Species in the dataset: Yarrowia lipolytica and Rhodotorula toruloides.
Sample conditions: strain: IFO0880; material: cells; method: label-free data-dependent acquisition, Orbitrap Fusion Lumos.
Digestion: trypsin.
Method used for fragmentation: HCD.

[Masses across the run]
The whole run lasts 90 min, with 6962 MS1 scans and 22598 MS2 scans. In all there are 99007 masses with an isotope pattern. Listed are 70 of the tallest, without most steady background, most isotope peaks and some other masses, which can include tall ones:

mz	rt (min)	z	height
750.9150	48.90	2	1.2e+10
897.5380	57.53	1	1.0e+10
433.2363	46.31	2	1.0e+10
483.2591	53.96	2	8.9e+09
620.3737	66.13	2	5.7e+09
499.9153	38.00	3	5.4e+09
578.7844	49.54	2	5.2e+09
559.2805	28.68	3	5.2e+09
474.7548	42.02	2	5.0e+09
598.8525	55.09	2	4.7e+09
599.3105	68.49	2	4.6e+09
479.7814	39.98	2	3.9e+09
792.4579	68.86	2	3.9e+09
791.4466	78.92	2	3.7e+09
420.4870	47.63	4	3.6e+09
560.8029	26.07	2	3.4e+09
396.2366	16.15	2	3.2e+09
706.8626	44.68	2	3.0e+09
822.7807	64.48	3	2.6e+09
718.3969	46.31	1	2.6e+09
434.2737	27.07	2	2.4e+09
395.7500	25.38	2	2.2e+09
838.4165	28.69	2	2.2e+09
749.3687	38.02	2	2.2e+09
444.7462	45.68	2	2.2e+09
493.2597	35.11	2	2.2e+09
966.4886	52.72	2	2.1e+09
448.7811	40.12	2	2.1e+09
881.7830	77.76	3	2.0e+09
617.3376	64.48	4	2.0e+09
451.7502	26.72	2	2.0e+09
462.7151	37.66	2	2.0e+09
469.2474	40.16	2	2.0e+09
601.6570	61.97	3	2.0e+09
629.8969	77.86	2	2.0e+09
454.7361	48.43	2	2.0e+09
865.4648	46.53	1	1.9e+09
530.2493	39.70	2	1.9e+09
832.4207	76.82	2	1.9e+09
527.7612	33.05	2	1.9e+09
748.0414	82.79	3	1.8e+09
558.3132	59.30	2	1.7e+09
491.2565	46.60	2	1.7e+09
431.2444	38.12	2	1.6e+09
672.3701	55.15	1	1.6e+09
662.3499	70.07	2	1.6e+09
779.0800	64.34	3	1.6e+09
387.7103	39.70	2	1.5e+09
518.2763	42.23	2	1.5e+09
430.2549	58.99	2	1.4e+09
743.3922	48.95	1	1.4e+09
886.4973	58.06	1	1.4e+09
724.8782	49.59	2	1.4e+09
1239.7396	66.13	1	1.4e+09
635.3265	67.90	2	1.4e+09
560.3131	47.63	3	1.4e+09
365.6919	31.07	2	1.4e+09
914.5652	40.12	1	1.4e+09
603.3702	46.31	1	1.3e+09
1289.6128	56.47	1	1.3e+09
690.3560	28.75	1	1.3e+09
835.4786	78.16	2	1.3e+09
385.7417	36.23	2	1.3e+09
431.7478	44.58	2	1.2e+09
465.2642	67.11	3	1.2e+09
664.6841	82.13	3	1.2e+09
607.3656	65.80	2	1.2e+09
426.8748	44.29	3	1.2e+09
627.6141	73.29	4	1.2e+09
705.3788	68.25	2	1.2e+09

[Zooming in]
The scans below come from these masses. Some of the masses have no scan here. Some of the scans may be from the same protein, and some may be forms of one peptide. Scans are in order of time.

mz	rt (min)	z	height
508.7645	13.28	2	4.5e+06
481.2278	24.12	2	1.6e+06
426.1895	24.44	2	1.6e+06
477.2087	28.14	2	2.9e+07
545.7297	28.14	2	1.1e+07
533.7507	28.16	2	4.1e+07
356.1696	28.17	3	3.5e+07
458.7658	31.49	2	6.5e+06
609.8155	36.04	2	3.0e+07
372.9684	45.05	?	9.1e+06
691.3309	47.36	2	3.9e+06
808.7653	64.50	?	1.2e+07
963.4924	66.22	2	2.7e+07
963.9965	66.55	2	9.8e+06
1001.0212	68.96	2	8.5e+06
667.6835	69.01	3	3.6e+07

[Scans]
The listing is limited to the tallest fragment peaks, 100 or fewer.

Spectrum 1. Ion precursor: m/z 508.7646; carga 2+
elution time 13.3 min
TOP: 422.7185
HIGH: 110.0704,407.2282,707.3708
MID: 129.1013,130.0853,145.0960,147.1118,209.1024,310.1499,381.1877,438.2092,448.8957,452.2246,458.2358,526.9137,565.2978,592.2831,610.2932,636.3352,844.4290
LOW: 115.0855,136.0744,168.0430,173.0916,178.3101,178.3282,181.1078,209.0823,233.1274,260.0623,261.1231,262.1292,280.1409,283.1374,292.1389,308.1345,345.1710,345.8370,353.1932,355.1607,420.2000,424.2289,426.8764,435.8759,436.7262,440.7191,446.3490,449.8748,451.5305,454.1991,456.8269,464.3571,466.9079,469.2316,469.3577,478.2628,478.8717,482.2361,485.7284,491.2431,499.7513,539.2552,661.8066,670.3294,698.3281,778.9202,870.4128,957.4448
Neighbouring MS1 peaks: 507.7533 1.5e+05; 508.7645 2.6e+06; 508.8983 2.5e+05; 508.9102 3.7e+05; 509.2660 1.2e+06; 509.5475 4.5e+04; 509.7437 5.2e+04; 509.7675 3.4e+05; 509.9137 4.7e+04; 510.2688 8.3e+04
Peak identities: 147.1118 [y1], 407.2282 [y3], 478.2628 [y4], 565.2978 [y5], 636.3352 [y6], 707.3708 [y7], 844.4290 [y8], 422.7185 [y8 2+], 458.2358 [y9 2+], 173.0916 [b2], 310.1499 [b3], 381.1877 [b4], 452.2246 [b5], 539.2552 [b6], 610.2932 [b7], 870.4128 [b9], 129.1013 [y1-H2O], 130.0853 [y1-NH3], 292.1389 [b3-H2O], 261.1231 [b6-H2O 2+], 592.2831 [b7-H2O], 345.1710 [b8-H2O 2+], 145.0960 [a2], 353.1932 [a4], 424.2289 [a5], 499.7513 [precursor-H2O 2+], 181.1078 [int AH-CO], 209.1024 [int AH], 280.1409 [int AHA], 110.0704 [H immonium], 136.0744 [Y immonium]
Best match: TAHAASAPYK - good, 90%

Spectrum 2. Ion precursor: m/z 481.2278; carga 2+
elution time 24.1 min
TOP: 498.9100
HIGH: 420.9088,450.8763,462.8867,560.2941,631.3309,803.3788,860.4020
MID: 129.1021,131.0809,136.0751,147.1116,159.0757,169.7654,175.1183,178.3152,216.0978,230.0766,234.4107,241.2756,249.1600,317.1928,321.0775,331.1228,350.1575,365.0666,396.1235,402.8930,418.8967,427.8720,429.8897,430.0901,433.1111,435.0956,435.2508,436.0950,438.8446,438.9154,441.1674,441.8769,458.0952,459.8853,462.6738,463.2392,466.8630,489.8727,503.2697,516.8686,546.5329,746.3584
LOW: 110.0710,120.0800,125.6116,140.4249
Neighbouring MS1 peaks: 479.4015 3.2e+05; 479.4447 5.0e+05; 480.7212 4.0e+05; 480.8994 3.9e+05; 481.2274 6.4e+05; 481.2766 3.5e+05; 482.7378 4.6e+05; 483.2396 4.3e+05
Peak identities: 175.1183 [y1], 317.1928 [y3], 503.2697 [y4], 560.2941 [y5], 631.3309 [y6], 746.3584 [y7], 803.3788 [y8], 860.4020 [y9], 159.0757 [b2], 216.0978 [b3], 331.1228 [b4], 131.0809 [a2], 230.0766 [int GGD]
Best match: TGGDAGWAAR - firm, 99%

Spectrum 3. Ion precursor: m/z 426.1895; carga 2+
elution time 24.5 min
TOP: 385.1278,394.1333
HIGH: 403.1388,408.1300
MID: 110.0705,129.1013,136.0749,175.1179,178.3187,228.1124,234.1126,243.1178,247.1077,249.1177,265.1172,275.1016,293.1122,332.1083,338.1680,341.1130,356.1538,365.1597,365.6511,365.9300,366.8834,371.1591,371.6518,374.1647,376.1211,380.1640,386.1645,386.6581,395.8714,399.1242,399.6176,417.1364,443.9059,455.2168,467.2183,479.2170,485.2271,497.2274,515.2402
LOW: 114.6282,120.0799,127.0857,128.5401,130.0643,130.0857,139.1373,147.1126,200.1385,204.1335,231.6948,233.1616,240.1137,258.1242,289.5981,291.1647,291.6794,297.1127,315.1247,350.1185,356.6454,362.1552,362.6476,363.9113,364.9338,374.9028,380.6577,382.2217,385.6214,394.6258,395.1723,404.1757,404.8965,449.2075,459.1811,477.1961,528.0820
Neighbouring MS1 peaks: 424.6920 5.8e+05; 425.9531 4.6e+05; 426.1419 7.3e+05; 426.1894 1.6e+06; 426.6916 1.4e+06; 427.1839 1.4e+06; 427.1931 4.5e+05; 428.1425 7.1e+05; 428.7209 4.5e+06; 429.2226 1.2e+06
Peak identities: no ion series assigned
Best match: unassigned

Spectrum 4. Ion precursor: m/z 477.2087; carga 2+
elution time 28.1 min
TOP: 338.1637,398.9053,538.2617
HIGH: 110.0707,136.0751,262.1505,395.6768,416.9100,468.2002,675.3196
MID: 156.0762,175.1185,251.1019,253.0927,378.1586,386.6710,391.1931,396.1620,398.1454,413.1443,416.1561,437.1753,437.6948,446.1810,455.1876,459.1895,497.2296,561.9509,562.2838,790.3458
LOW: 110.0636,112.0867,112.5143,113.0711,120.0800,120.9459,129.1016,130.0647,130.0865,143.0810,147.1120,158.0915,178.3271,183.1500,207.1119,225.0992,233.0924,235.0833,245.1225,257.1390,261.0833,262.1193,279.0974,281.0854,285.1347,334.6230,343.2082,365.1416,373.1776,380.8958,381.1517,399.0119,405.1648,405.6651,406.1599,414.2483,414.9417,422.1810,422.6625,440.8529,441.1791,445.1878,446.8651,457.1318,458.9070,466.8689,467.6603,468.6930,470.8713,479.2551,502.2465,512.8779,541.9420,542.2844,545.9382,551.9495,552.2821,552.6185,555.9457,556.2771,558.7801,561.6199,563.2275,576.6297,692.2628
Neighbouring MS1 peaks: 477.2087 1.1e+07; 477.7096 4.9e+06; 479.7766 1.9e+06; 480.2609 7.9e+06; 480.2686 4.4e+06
Peak identities: 175.1185 [y1], 262.1505 [y2], 391.1931 [y3], 538.2617 [y4], 675.3196 [y5], 338.1637 [y5 2+], 790.3458 [y6], 395.6768 [y6 2+], 279.0974 [b2], 416.1561 [b3], 563.2275 [b4], 692.2628 [b5], 158.0915 [y1-NH3], 245.1225 [y2-NH3], 386.6710 [y6-H2O 2+], 261.0833 [b2-H2O], 398.1454 [b3-H2O], 381.1517 [b6-H2O 2+], 251.1019 [a2], 468.2002 [precursor-H2O 2+], 468.6930 [precursor-NH3 2+], 225.0992 [int DH-CO], 253.0927 [int DH], 257.1390 [int HF-CO], 285.1347 [int HF], 110.0707 [H immonium], 112.0867 [R-NH3 immonium], 120.0800 [F immonium], 136.0751 [Y immonium]
Best match: YDHFESR - firm, 99%

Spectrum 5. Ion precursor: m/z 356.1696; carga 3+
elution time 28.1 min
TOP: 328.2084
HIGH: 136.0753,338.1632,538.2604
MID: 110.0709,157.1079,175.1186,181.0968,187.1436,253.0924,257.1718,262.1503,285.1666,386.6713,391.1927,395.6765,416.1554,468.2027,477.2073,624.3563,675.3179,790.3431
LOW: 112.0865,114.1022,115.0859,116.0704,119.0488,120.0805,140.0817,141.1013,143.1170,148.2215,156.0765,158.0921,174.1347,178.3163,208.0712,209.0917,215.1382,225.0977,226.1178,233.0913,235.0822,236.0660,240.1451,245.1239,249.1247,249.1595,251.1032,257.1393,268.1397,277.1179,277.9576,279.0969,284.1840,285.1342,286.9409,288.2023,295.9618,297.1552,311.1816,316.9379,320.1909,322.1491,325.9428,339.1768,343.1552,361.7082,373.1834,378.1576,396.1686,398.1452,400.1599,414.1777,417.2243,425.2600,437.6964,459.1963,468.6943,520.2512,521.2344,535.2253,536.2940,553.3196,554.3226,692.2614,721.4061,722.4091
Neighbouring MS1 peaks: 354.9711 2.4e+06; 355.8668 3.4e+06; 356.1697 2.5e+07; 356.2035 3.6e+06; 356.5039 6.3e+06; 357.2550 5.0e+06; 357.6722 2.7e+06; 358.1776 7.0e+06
Against scan 4, this peptide measures about 113.08 Da heavier. The two peak together, so the shorter may have broken off the longer in the ion source. Recurring here: scan 4's y1, y2, y3, y4, y5, y5 2+, y6 and y6 2+.
Peak identities: 175.1186 [y1], 262.1503 [y2], 391.1927 [y3], 538.2604 [y4], 675.3179 [y5], 338.1632 [y5 2+], 790.3431 [y6], 395.6765 [y6 2+], 477.2073 [y7 2+], 157.1079 [y1-H2O], 158.0921 [y1-NH3], 245.1239 [y2-NH3], 373.1834 [y3-H2O], 520.2512 [y4-H2O], 521.2344 [y4-NH3], 386.6713 [y6-H2O 2+], 468.2027 [y7-H2O 2+], 468.6943 [y7-NH3 2+], 249.1595 [a2], 225.0977 [int DH-CO], 249.1247 [int FE-CO], 251.1032 [int YD-CO], 253.0924 [int DH], 257.1393 [int HF-CO], 277.1179 [int FE], 279.0969 [int YD], 285.1342 [int HF], 396.1686 [int HFE-H2O], 400.1599 [int DHF], 414.1777 [int HFE], 416.1554 [int YDH], 110.0709 [H immonium], 112.0865 [R-NH3 immonium], 120.0805 [F immonium], 136.0753 [Y immonium]
Best match: LYDHFESR - firm, 99%

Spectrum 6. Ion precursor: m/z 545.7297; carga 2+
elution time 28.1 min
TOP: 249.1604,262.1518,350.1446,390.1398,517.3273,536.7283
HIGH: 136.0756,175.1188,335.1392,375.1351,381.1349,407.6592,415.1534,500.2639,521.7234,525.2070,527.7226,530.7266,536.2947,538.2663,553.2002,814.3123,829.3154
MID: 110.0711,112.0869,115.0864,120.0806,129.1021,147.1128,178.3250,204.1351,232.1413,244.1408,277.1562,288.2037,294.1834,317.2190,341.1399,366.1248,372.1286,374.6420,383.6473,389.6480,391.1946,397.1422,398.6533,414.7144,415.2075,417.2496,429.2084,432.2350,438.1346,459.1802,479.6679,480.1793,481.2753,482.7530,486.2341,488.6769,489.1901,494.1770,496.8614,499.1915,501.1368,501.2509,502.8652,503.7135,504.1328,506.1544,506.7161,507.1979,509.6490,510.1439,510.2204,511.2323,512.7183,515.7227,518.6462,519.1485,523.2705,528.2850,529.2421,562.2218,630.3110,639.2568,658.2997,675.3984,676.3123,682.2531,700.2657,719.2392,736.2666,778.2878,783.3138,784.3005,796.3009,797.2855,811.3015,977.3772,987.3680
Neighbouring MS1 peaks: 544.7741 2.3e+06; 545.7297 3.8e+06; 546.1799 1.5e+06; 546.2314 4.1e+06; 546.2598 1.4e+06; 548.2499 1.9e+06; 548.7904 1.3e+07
Relative to scan 5, this peptide measures about 23.96 Da heavier. The peaks in common include that scan's y1 and y2. Moved by the same mass, divided by the ion's charge: that scan's y3 to 415.1534, y4 to 562.2218, y5 2+ to 350.1446, y6 to 814.3123, y6 2+ to 407.6592.
Peak identities: 175.1188 [y1], 262.1518 [y2], 415.1534 [y3], 562.2218 [y4], 350.1446 [y5 2+], 814.3123 [y6], 407.6592 [y6 2+], 977.3772 [y7], 489.1901 [y7 2+], 277.1562 [b2], 529.2421 [b4], 676.3123 [b5], 829.3154 [b6], 244.1408 [y2-H2O], 397.1422 [y3-H2O], 682.2531 [y5-NH3], 341.1399 [y5-H2O 2+], 796.3009 [y6-H2O], 797.2855 [y6-NH3], 398.6533 [y6-H2O 2+], 511.2323 [b4-H2O], 658.2997 [b5-H2O], 811.3015 [b6-H2O], 249.1604 [a2], 501.2509 [a4], 536.7283 [precursor-H2O 2+], 438.1346 [int HFE[Cation:Al]], 110.0711 [H immonium], 112.0869 [R-NH3 immonium], 120.0806 [F immonium], 136.0756 [Y immonium]
Best match: LYDHFESR plus an aluminium ion in place of three protons (+23.958 Da), site not determined - good, 90%

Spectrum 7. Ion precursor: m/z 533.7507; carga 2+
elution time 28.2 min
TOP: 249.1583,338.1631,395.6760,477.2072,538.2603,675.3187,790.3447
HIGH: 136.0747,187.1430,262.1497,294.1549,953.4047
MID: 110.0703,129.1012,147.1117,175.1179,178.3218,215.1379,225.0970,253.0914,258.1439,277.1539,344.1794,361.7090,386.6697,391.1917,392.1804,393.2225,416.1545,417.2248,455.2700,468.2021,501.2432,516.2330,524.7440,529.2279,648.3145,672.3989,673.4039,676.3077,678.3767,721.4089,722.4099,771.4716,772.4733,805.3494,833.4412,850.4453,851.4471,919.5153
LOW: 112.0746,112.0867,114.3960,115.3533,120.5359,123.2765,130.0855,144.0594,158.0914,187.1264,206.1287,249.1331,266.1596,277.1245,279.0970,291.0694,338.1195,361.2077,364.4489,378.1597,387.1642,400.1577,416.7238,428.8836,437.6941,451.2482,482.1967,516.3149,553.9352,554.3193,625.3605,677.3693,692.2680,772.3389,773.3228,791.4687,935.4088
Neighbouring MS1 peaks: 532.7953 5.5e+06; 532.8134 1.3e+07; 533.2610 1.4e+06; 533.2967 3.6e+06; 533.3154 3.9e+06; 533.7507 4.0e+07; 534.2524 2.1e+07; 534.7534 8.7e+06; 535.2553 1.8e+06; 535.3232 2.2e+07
The same neutral mass as scan 5, at another charge and at about the same time. Recurring here: that scan's y2, y3, y4, y5, y5 2+, y6, y6 2+ and y7 2+.
Peak identities: 175.1179 [y1], 262.1497 [y2], 391.1917 [y3], 538.2603 [y4], 675.3187 [y5], 338.1631 [y5 2+], 790.3447 [y6], 395.6760 [y6 2+], 953.4047 [y7], 477.2072 [y7 2+], 277.1539 [b2], 392.1804 [b3], 676.3077 [b5], 805.3494 [b6], 158.0914 [y1-NH3], 772.3389 [y6-H2O], 773.3228 [y6-NH3], 386.6697 [y6-H2O 2+], 387.1642 [y6-NH3 2+], 468.2021 [y7-H2O 2+], 249.1583 [a2], 648.3145 [a5], 524.7440 [precursor-H2O 2+], 225.0970 [int DH-CO], 253.0914 [int DH], 279.0970 [int YD], 400.1577 [int DHF], 416.1545 [int YDH], 110.0703 [H immonium], 112.0867 [R-NH3 immonium], 136.0747 [Y immonium]
Best match: LYDHFESR - firm, 99%

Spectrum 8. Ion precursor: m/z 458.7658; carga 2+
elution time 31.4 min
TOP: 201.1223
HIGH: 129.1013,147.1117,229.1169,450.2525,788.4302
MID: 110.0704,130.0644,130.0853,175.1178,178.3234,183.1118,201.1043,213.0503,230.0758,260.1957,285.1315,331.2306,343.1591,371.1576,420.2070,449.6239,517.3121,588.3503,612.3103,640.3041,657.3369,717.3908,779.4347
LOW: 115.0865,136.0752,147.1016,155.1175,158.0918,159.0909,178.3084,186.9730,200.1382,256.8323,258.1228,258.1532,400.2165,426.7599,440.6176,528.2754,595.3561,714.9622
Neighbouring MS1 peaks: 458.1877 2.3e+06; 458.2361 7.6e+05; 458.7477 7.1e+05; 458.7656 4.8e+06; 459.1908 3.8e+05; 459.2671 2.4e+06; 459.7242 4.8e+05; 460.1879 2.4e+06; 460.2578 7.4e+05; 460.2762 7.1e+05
Peak identities: 147.1117 [y1], 260.1957 [y2], 331.2306 [y3], 517.3121 [y4], 588.3503 [y5], 717.3908 [y6], 788.4302 [y7], 200.1382 [b2], 400.2165 [b4], 657.3369 [b6], 129.1013 [y1-H2O], 130.0853 [y1-NH3], 183.1118 [b2-NH3], 640.3041 [b6-NH3], 450.2525 [precursor-NH3 2+], 159.0909 [W immonium]
Best match: KAEAWALK - firm, 99%

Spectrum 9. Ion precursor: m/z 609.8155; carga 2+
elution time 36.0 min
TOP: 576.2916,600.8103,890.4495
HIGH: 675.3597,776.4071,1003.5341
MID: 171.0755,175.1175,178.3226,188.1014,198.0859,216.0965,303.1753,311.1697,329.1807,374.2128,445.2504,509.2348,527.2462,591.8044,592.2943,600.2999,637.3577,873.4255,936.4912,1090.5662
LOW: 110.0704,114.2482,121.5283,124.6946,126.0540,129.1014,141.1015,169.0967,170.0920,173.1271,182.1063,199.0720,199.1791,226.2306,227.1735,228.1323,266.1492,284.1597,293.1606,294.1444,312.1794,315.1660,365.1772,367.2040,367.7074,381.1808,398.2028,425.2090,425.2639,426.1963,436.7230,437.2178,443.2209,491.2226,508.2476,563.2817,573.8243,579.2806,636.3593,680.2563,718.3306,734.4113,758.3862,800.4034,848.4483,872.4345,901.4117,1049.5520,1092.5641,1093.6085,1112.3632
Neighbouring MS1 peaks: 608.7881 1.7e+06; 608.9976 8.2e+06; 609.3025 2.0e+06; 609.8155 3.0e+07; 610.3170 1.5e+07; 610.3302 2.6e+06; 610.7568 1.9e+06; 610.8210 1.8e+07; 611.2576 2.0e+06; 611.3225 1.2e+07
Peak identities: 175.1175 [y1], 303.1753 [y2], 374.2128 [y3], 445.2504 [y4], 576.2916 [y5], 675.3597 [y6], 776.4071 [y7], 890.4495 [y8], 1003.5341 [y9], 1090.5662 [y10], 216.0965 [b2], 329.1807 [b3], 443.2209 [b4], 758.3862 [y7-H2O], 872.4345 [y8-H2O], 873.4255 [y8-NH3], 436.7230 [y8-H2O 2+], 437.2178 [y8-NH3 2+], 198.0859 [b2-H2O], 199.0720 [b2-NH3], 311.1697 [b3-H2O], 425.2090 [b4-H2O], 426.1963 [b4-NH3], 527.2462 [b5-NH3], 188.1014 [a2], 600.8103 [precursor-H2O 2+], 228.1323 [int IN], 315.1660 [int SIN]
Best match: QSINTVMAAQR - firm, 99%

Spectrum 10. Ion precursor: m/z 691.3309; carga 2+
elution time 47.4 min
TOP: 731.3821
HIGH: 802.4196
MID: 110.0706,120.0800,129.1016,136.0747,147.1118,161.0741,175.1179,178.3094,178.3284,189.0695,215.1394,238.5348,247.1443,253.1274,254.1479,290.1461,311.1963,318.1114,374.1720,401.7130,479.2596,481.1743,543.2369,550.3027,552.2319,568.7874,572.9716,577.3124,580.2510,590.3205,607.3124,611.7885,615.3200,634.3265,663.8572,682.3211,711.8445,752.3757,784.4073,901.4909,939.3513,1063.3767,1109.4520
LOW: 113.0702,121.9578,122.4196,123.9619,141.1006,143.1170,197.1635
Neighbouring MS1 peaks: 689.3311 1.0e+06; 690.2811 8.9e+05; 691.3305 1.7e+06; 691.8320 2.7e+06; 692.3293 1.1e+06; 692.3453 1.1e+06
Peak identities: 253.1274 [y2], 577.3124 [y5], 634.3265 [y6], 731.3821 [y7], 802.4196 [y8], 401.7130 [y8 2+], 901.4909 [y9], 189.0695 [b2], 318.1114 [b3], 481.1743 [b4], 580.2510 [b5], 161.0741 [a2], 682.3211 [precursor-H2O 2+], 254.1479 [int GPV], 479.2596 [int PGPVQ], 110.0706 [H immonium], 136.0747 [Y immonium]
Best match: GMEYVAPGPVQPH - firm, 99%

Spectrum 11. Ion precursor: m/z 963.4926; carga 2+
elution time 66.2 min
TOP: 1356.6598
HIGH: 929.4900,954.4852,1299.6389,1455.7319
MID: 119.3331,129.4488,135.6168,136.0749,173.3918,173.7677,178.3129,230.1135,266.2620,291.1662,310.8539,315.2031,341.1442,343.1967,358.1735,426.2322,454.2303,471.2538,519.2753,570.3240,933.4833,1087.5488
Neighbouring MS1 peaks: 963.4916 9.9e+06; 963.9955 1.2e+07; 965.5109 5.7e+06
Peak identities: 291.1662 [y3], 519.2753 [y5], 929.4900 [y9], 1087.5488 [y11], 1299.6389 [y13], 1356.6598 [y14], 1455.7319 [y15], 230.1135 [b2], 358.1735 [b4], 471.2538 [b5], 570.3240 [b6], 341.1442 [b4-NH3], 454.2303 [b5-NH3], 954.4852 [precursor-H2O 2+], 343.1967 [int TGAI]
Best match: QTGAIVGPDGTPVDVLDSGK - good, 90%

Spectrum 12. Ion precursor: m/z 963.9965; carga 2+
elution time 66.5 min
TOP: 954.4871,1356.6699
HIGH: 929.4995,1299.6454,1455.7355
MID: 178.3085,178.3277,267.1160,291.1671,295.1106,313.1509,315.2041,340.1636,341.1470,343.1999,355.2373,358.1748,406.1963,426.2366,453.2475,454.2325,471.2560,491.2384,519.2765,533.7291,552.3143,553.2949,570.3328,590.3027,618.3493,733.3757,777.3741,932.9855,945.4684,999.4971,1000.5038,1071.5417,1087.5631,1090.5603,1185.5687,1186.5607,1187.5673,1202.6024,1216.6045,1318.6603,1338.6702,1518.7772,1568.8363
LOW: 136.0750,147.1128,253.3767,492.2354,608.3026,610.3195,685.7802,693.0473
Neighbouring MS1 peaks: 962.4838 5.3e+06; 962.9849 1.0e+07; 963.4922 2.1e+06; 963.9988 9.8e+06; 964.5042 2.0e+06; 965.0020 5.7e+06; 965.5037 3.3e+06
Peak identities: 147.1128 [y1], 291.1671 [y3], 406.1963 [y4], 519.2765 [y5], 618.3493 [y6], 733.3757 [y7], 929.4995 [y9], 1087.5631 [y11], 1202.6024 [y12], 1299.6454 [y13], 1356.6699 [y14], 1455.7355 [y15], 1568.8363 [y16], 358.1748 [b4], 471.2560 [b5], 570.3328 [b6], 1185.5687 [y12-NH3], 1338.6702 [y14-H2O], 340.1636 [b4-H2O], 341.1470 [b4-NH3], 453.2475 [b5-H2O], 454.2325 [b5-NH3], 552.3143 [b6-H2O], 553.2949 [b6-NH3], 610.3195 [b7-NH3], 954.4871 [precursor-H2O 2+], 343.1999 [int TGAI]
Best match: QTGAIVGPDGTPVDVLDSGK as its M+1 isotope - firm, 99%

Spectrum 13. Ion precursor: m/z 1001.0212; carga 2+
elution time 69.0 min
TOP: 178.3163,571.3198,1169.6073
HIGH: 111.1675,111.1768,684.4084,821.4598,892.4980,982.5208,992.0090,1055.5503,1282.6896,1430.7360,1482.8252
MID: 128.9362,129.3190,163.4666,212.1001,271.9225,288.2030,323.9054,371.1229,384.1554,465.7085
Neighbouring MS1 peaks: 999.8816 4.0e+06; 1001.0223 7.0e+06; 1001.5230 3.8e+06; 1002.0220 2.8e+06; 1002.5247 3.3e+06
Peak identities: 288.2030 [y2], 571.3198 [y5], 684.4084 [y6], 821.4598 [y7], 892.4980 [y8], 1055.5503 [y9], 1169.6073 [y10], 1282.6896 [y11], 1482.8252 [y13], 1430.7360 [b14], 992.0090 [precursor-H2O 2+]
Best match: GTVSSSSLLNYAHLGPEIR - fair, 65%; alternatively GTVSSSSLLNYAHIGPEIR - speculative, 35%

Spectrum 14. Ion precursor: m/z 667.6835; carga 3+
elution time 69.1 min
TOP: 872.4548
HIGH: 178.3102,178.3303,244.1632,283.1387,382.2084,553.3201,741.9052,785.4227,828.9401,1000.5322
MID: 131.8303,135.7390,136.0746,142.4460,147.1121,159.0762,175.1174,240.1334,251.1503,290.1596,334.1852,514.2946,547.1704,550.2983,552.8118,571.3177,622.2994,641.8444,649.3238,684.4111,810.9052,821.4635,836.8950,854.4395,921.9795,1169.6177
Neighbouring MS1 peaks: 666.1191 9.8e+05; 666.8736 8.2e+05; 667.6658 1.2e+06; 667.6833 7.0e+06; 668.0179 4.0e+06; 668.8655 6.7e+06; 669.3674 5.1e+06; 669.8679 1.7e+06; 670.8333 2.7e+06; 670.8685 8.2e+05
Peak identities: 175.1174 [y1], 514.2946 [y4], 571.3177 [y5], 684.4111 [y6], 821.4635 [y7], 1169.6177 [y10], 641.8444 [y11 2+], 741.9052 [y13 2+], 785.4227 [y14 2+], 828.9401 [y15 2+], 872.4548 [y16 2+], 921.9795 [y17 2+], 159.0762 [b2], 240.1334 [b3-H2O], 251.1503 [int HL], 136.0746 [Y immonium]
Best match: GTVSSSSLLNYAHLGPEIR - fair, 65%; alternatively GTVSSSSLLNYAHIGPEIR - speculative, 35%

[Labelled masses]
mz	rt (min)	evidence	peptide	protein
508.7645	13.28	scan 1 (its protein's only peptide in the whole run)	TAHAASAPYK	uS12 prolyl 3,4-dihydroxylase (A0A0K3CA50) (rests on one peptide)
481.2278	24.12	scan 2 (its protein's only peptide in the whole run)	TGGDAGWAAR	BY PROTMAP: gi|472585162|gb|EMS22728.1| microfibrillar-associated protein 1 [Rhodosporidium toruloides NP11] gi|647400072|emb|CDR45177.1| RHTO0S10e06150g1_1 [Rhodosporidium toruloides] (A0A0K3CFS8) (rests on one peptide)
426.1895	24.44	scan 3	no label	-
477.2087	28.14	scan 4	YDHFESR	FGENESH: predicted gene_10.64 protein (A0A0K3CQA6)
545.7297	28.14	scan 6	LYDHFESR with an aluminium ion in place of three protons (+23.958 Da); the site is not settled	FGENESH: predicted gene_10.64 protein (A0A0K3CQA6)
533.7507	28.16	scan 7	LYDHFESR	FGENESH: predicted gene_10.64 protein (A0A0K3CQA6)
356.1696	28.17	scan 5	LYDHFESR	FGENESH: predicted gene_10.64 protein (A0A0K3CQA6)
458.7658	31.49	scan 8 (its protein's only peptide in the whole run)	KAEAWALK	RRM domain-containing protein (A0A0K3CIL2) (rests on one peptide)
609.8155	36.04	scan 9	QSINTVMAAQR	FGENESH: predicted gene_10.64 protein (A0A0K3CQA6)
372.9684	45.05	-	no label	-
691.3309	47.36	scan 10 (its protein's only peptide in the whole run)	GMEYVAPGPVQPH	Pumilio homology domain family member 3 (A0A0K3CBF8) (rests on one peptide)
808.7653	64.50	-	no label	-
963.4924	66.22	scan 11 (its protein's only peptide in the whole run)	QTGAIVGPDGTPVDVLDSGK	FGENESH: predicted gene_10.68 protein (A0A0K3CLR0) (rests on one peptide)
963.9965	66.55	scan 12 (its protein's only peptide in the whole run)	QTGAIVGPDGTPVDVLDSGK as its M+1 isotope	FGENESH: predicted gene_10.68 protein (A0A0K3CLR0) (rests on one peptide)
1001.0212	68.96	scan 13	GTVSSSSLLNYAHLGPEIR (I or L uncertain)	FGENESH: predicted gene_10.64 protein (A0A0K3CQA6)
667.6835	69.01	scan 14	GTVSSSSLLNYAHLGPEIR (I or L uncertain)	FGENESH: predicted gene_10.64 protein (A0A0K3CQA6)

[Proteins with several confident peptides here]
- Scans 4, 5, 6, 7, 9, 13 and 14: 4 peptides of FGENESH: predicted gene_10.64 protein (FGENESH: predicted gene_10.64, A0A0K3CQA6). These scans cover residues 95-102, 317-327 and 856-874 of its 1029 residues.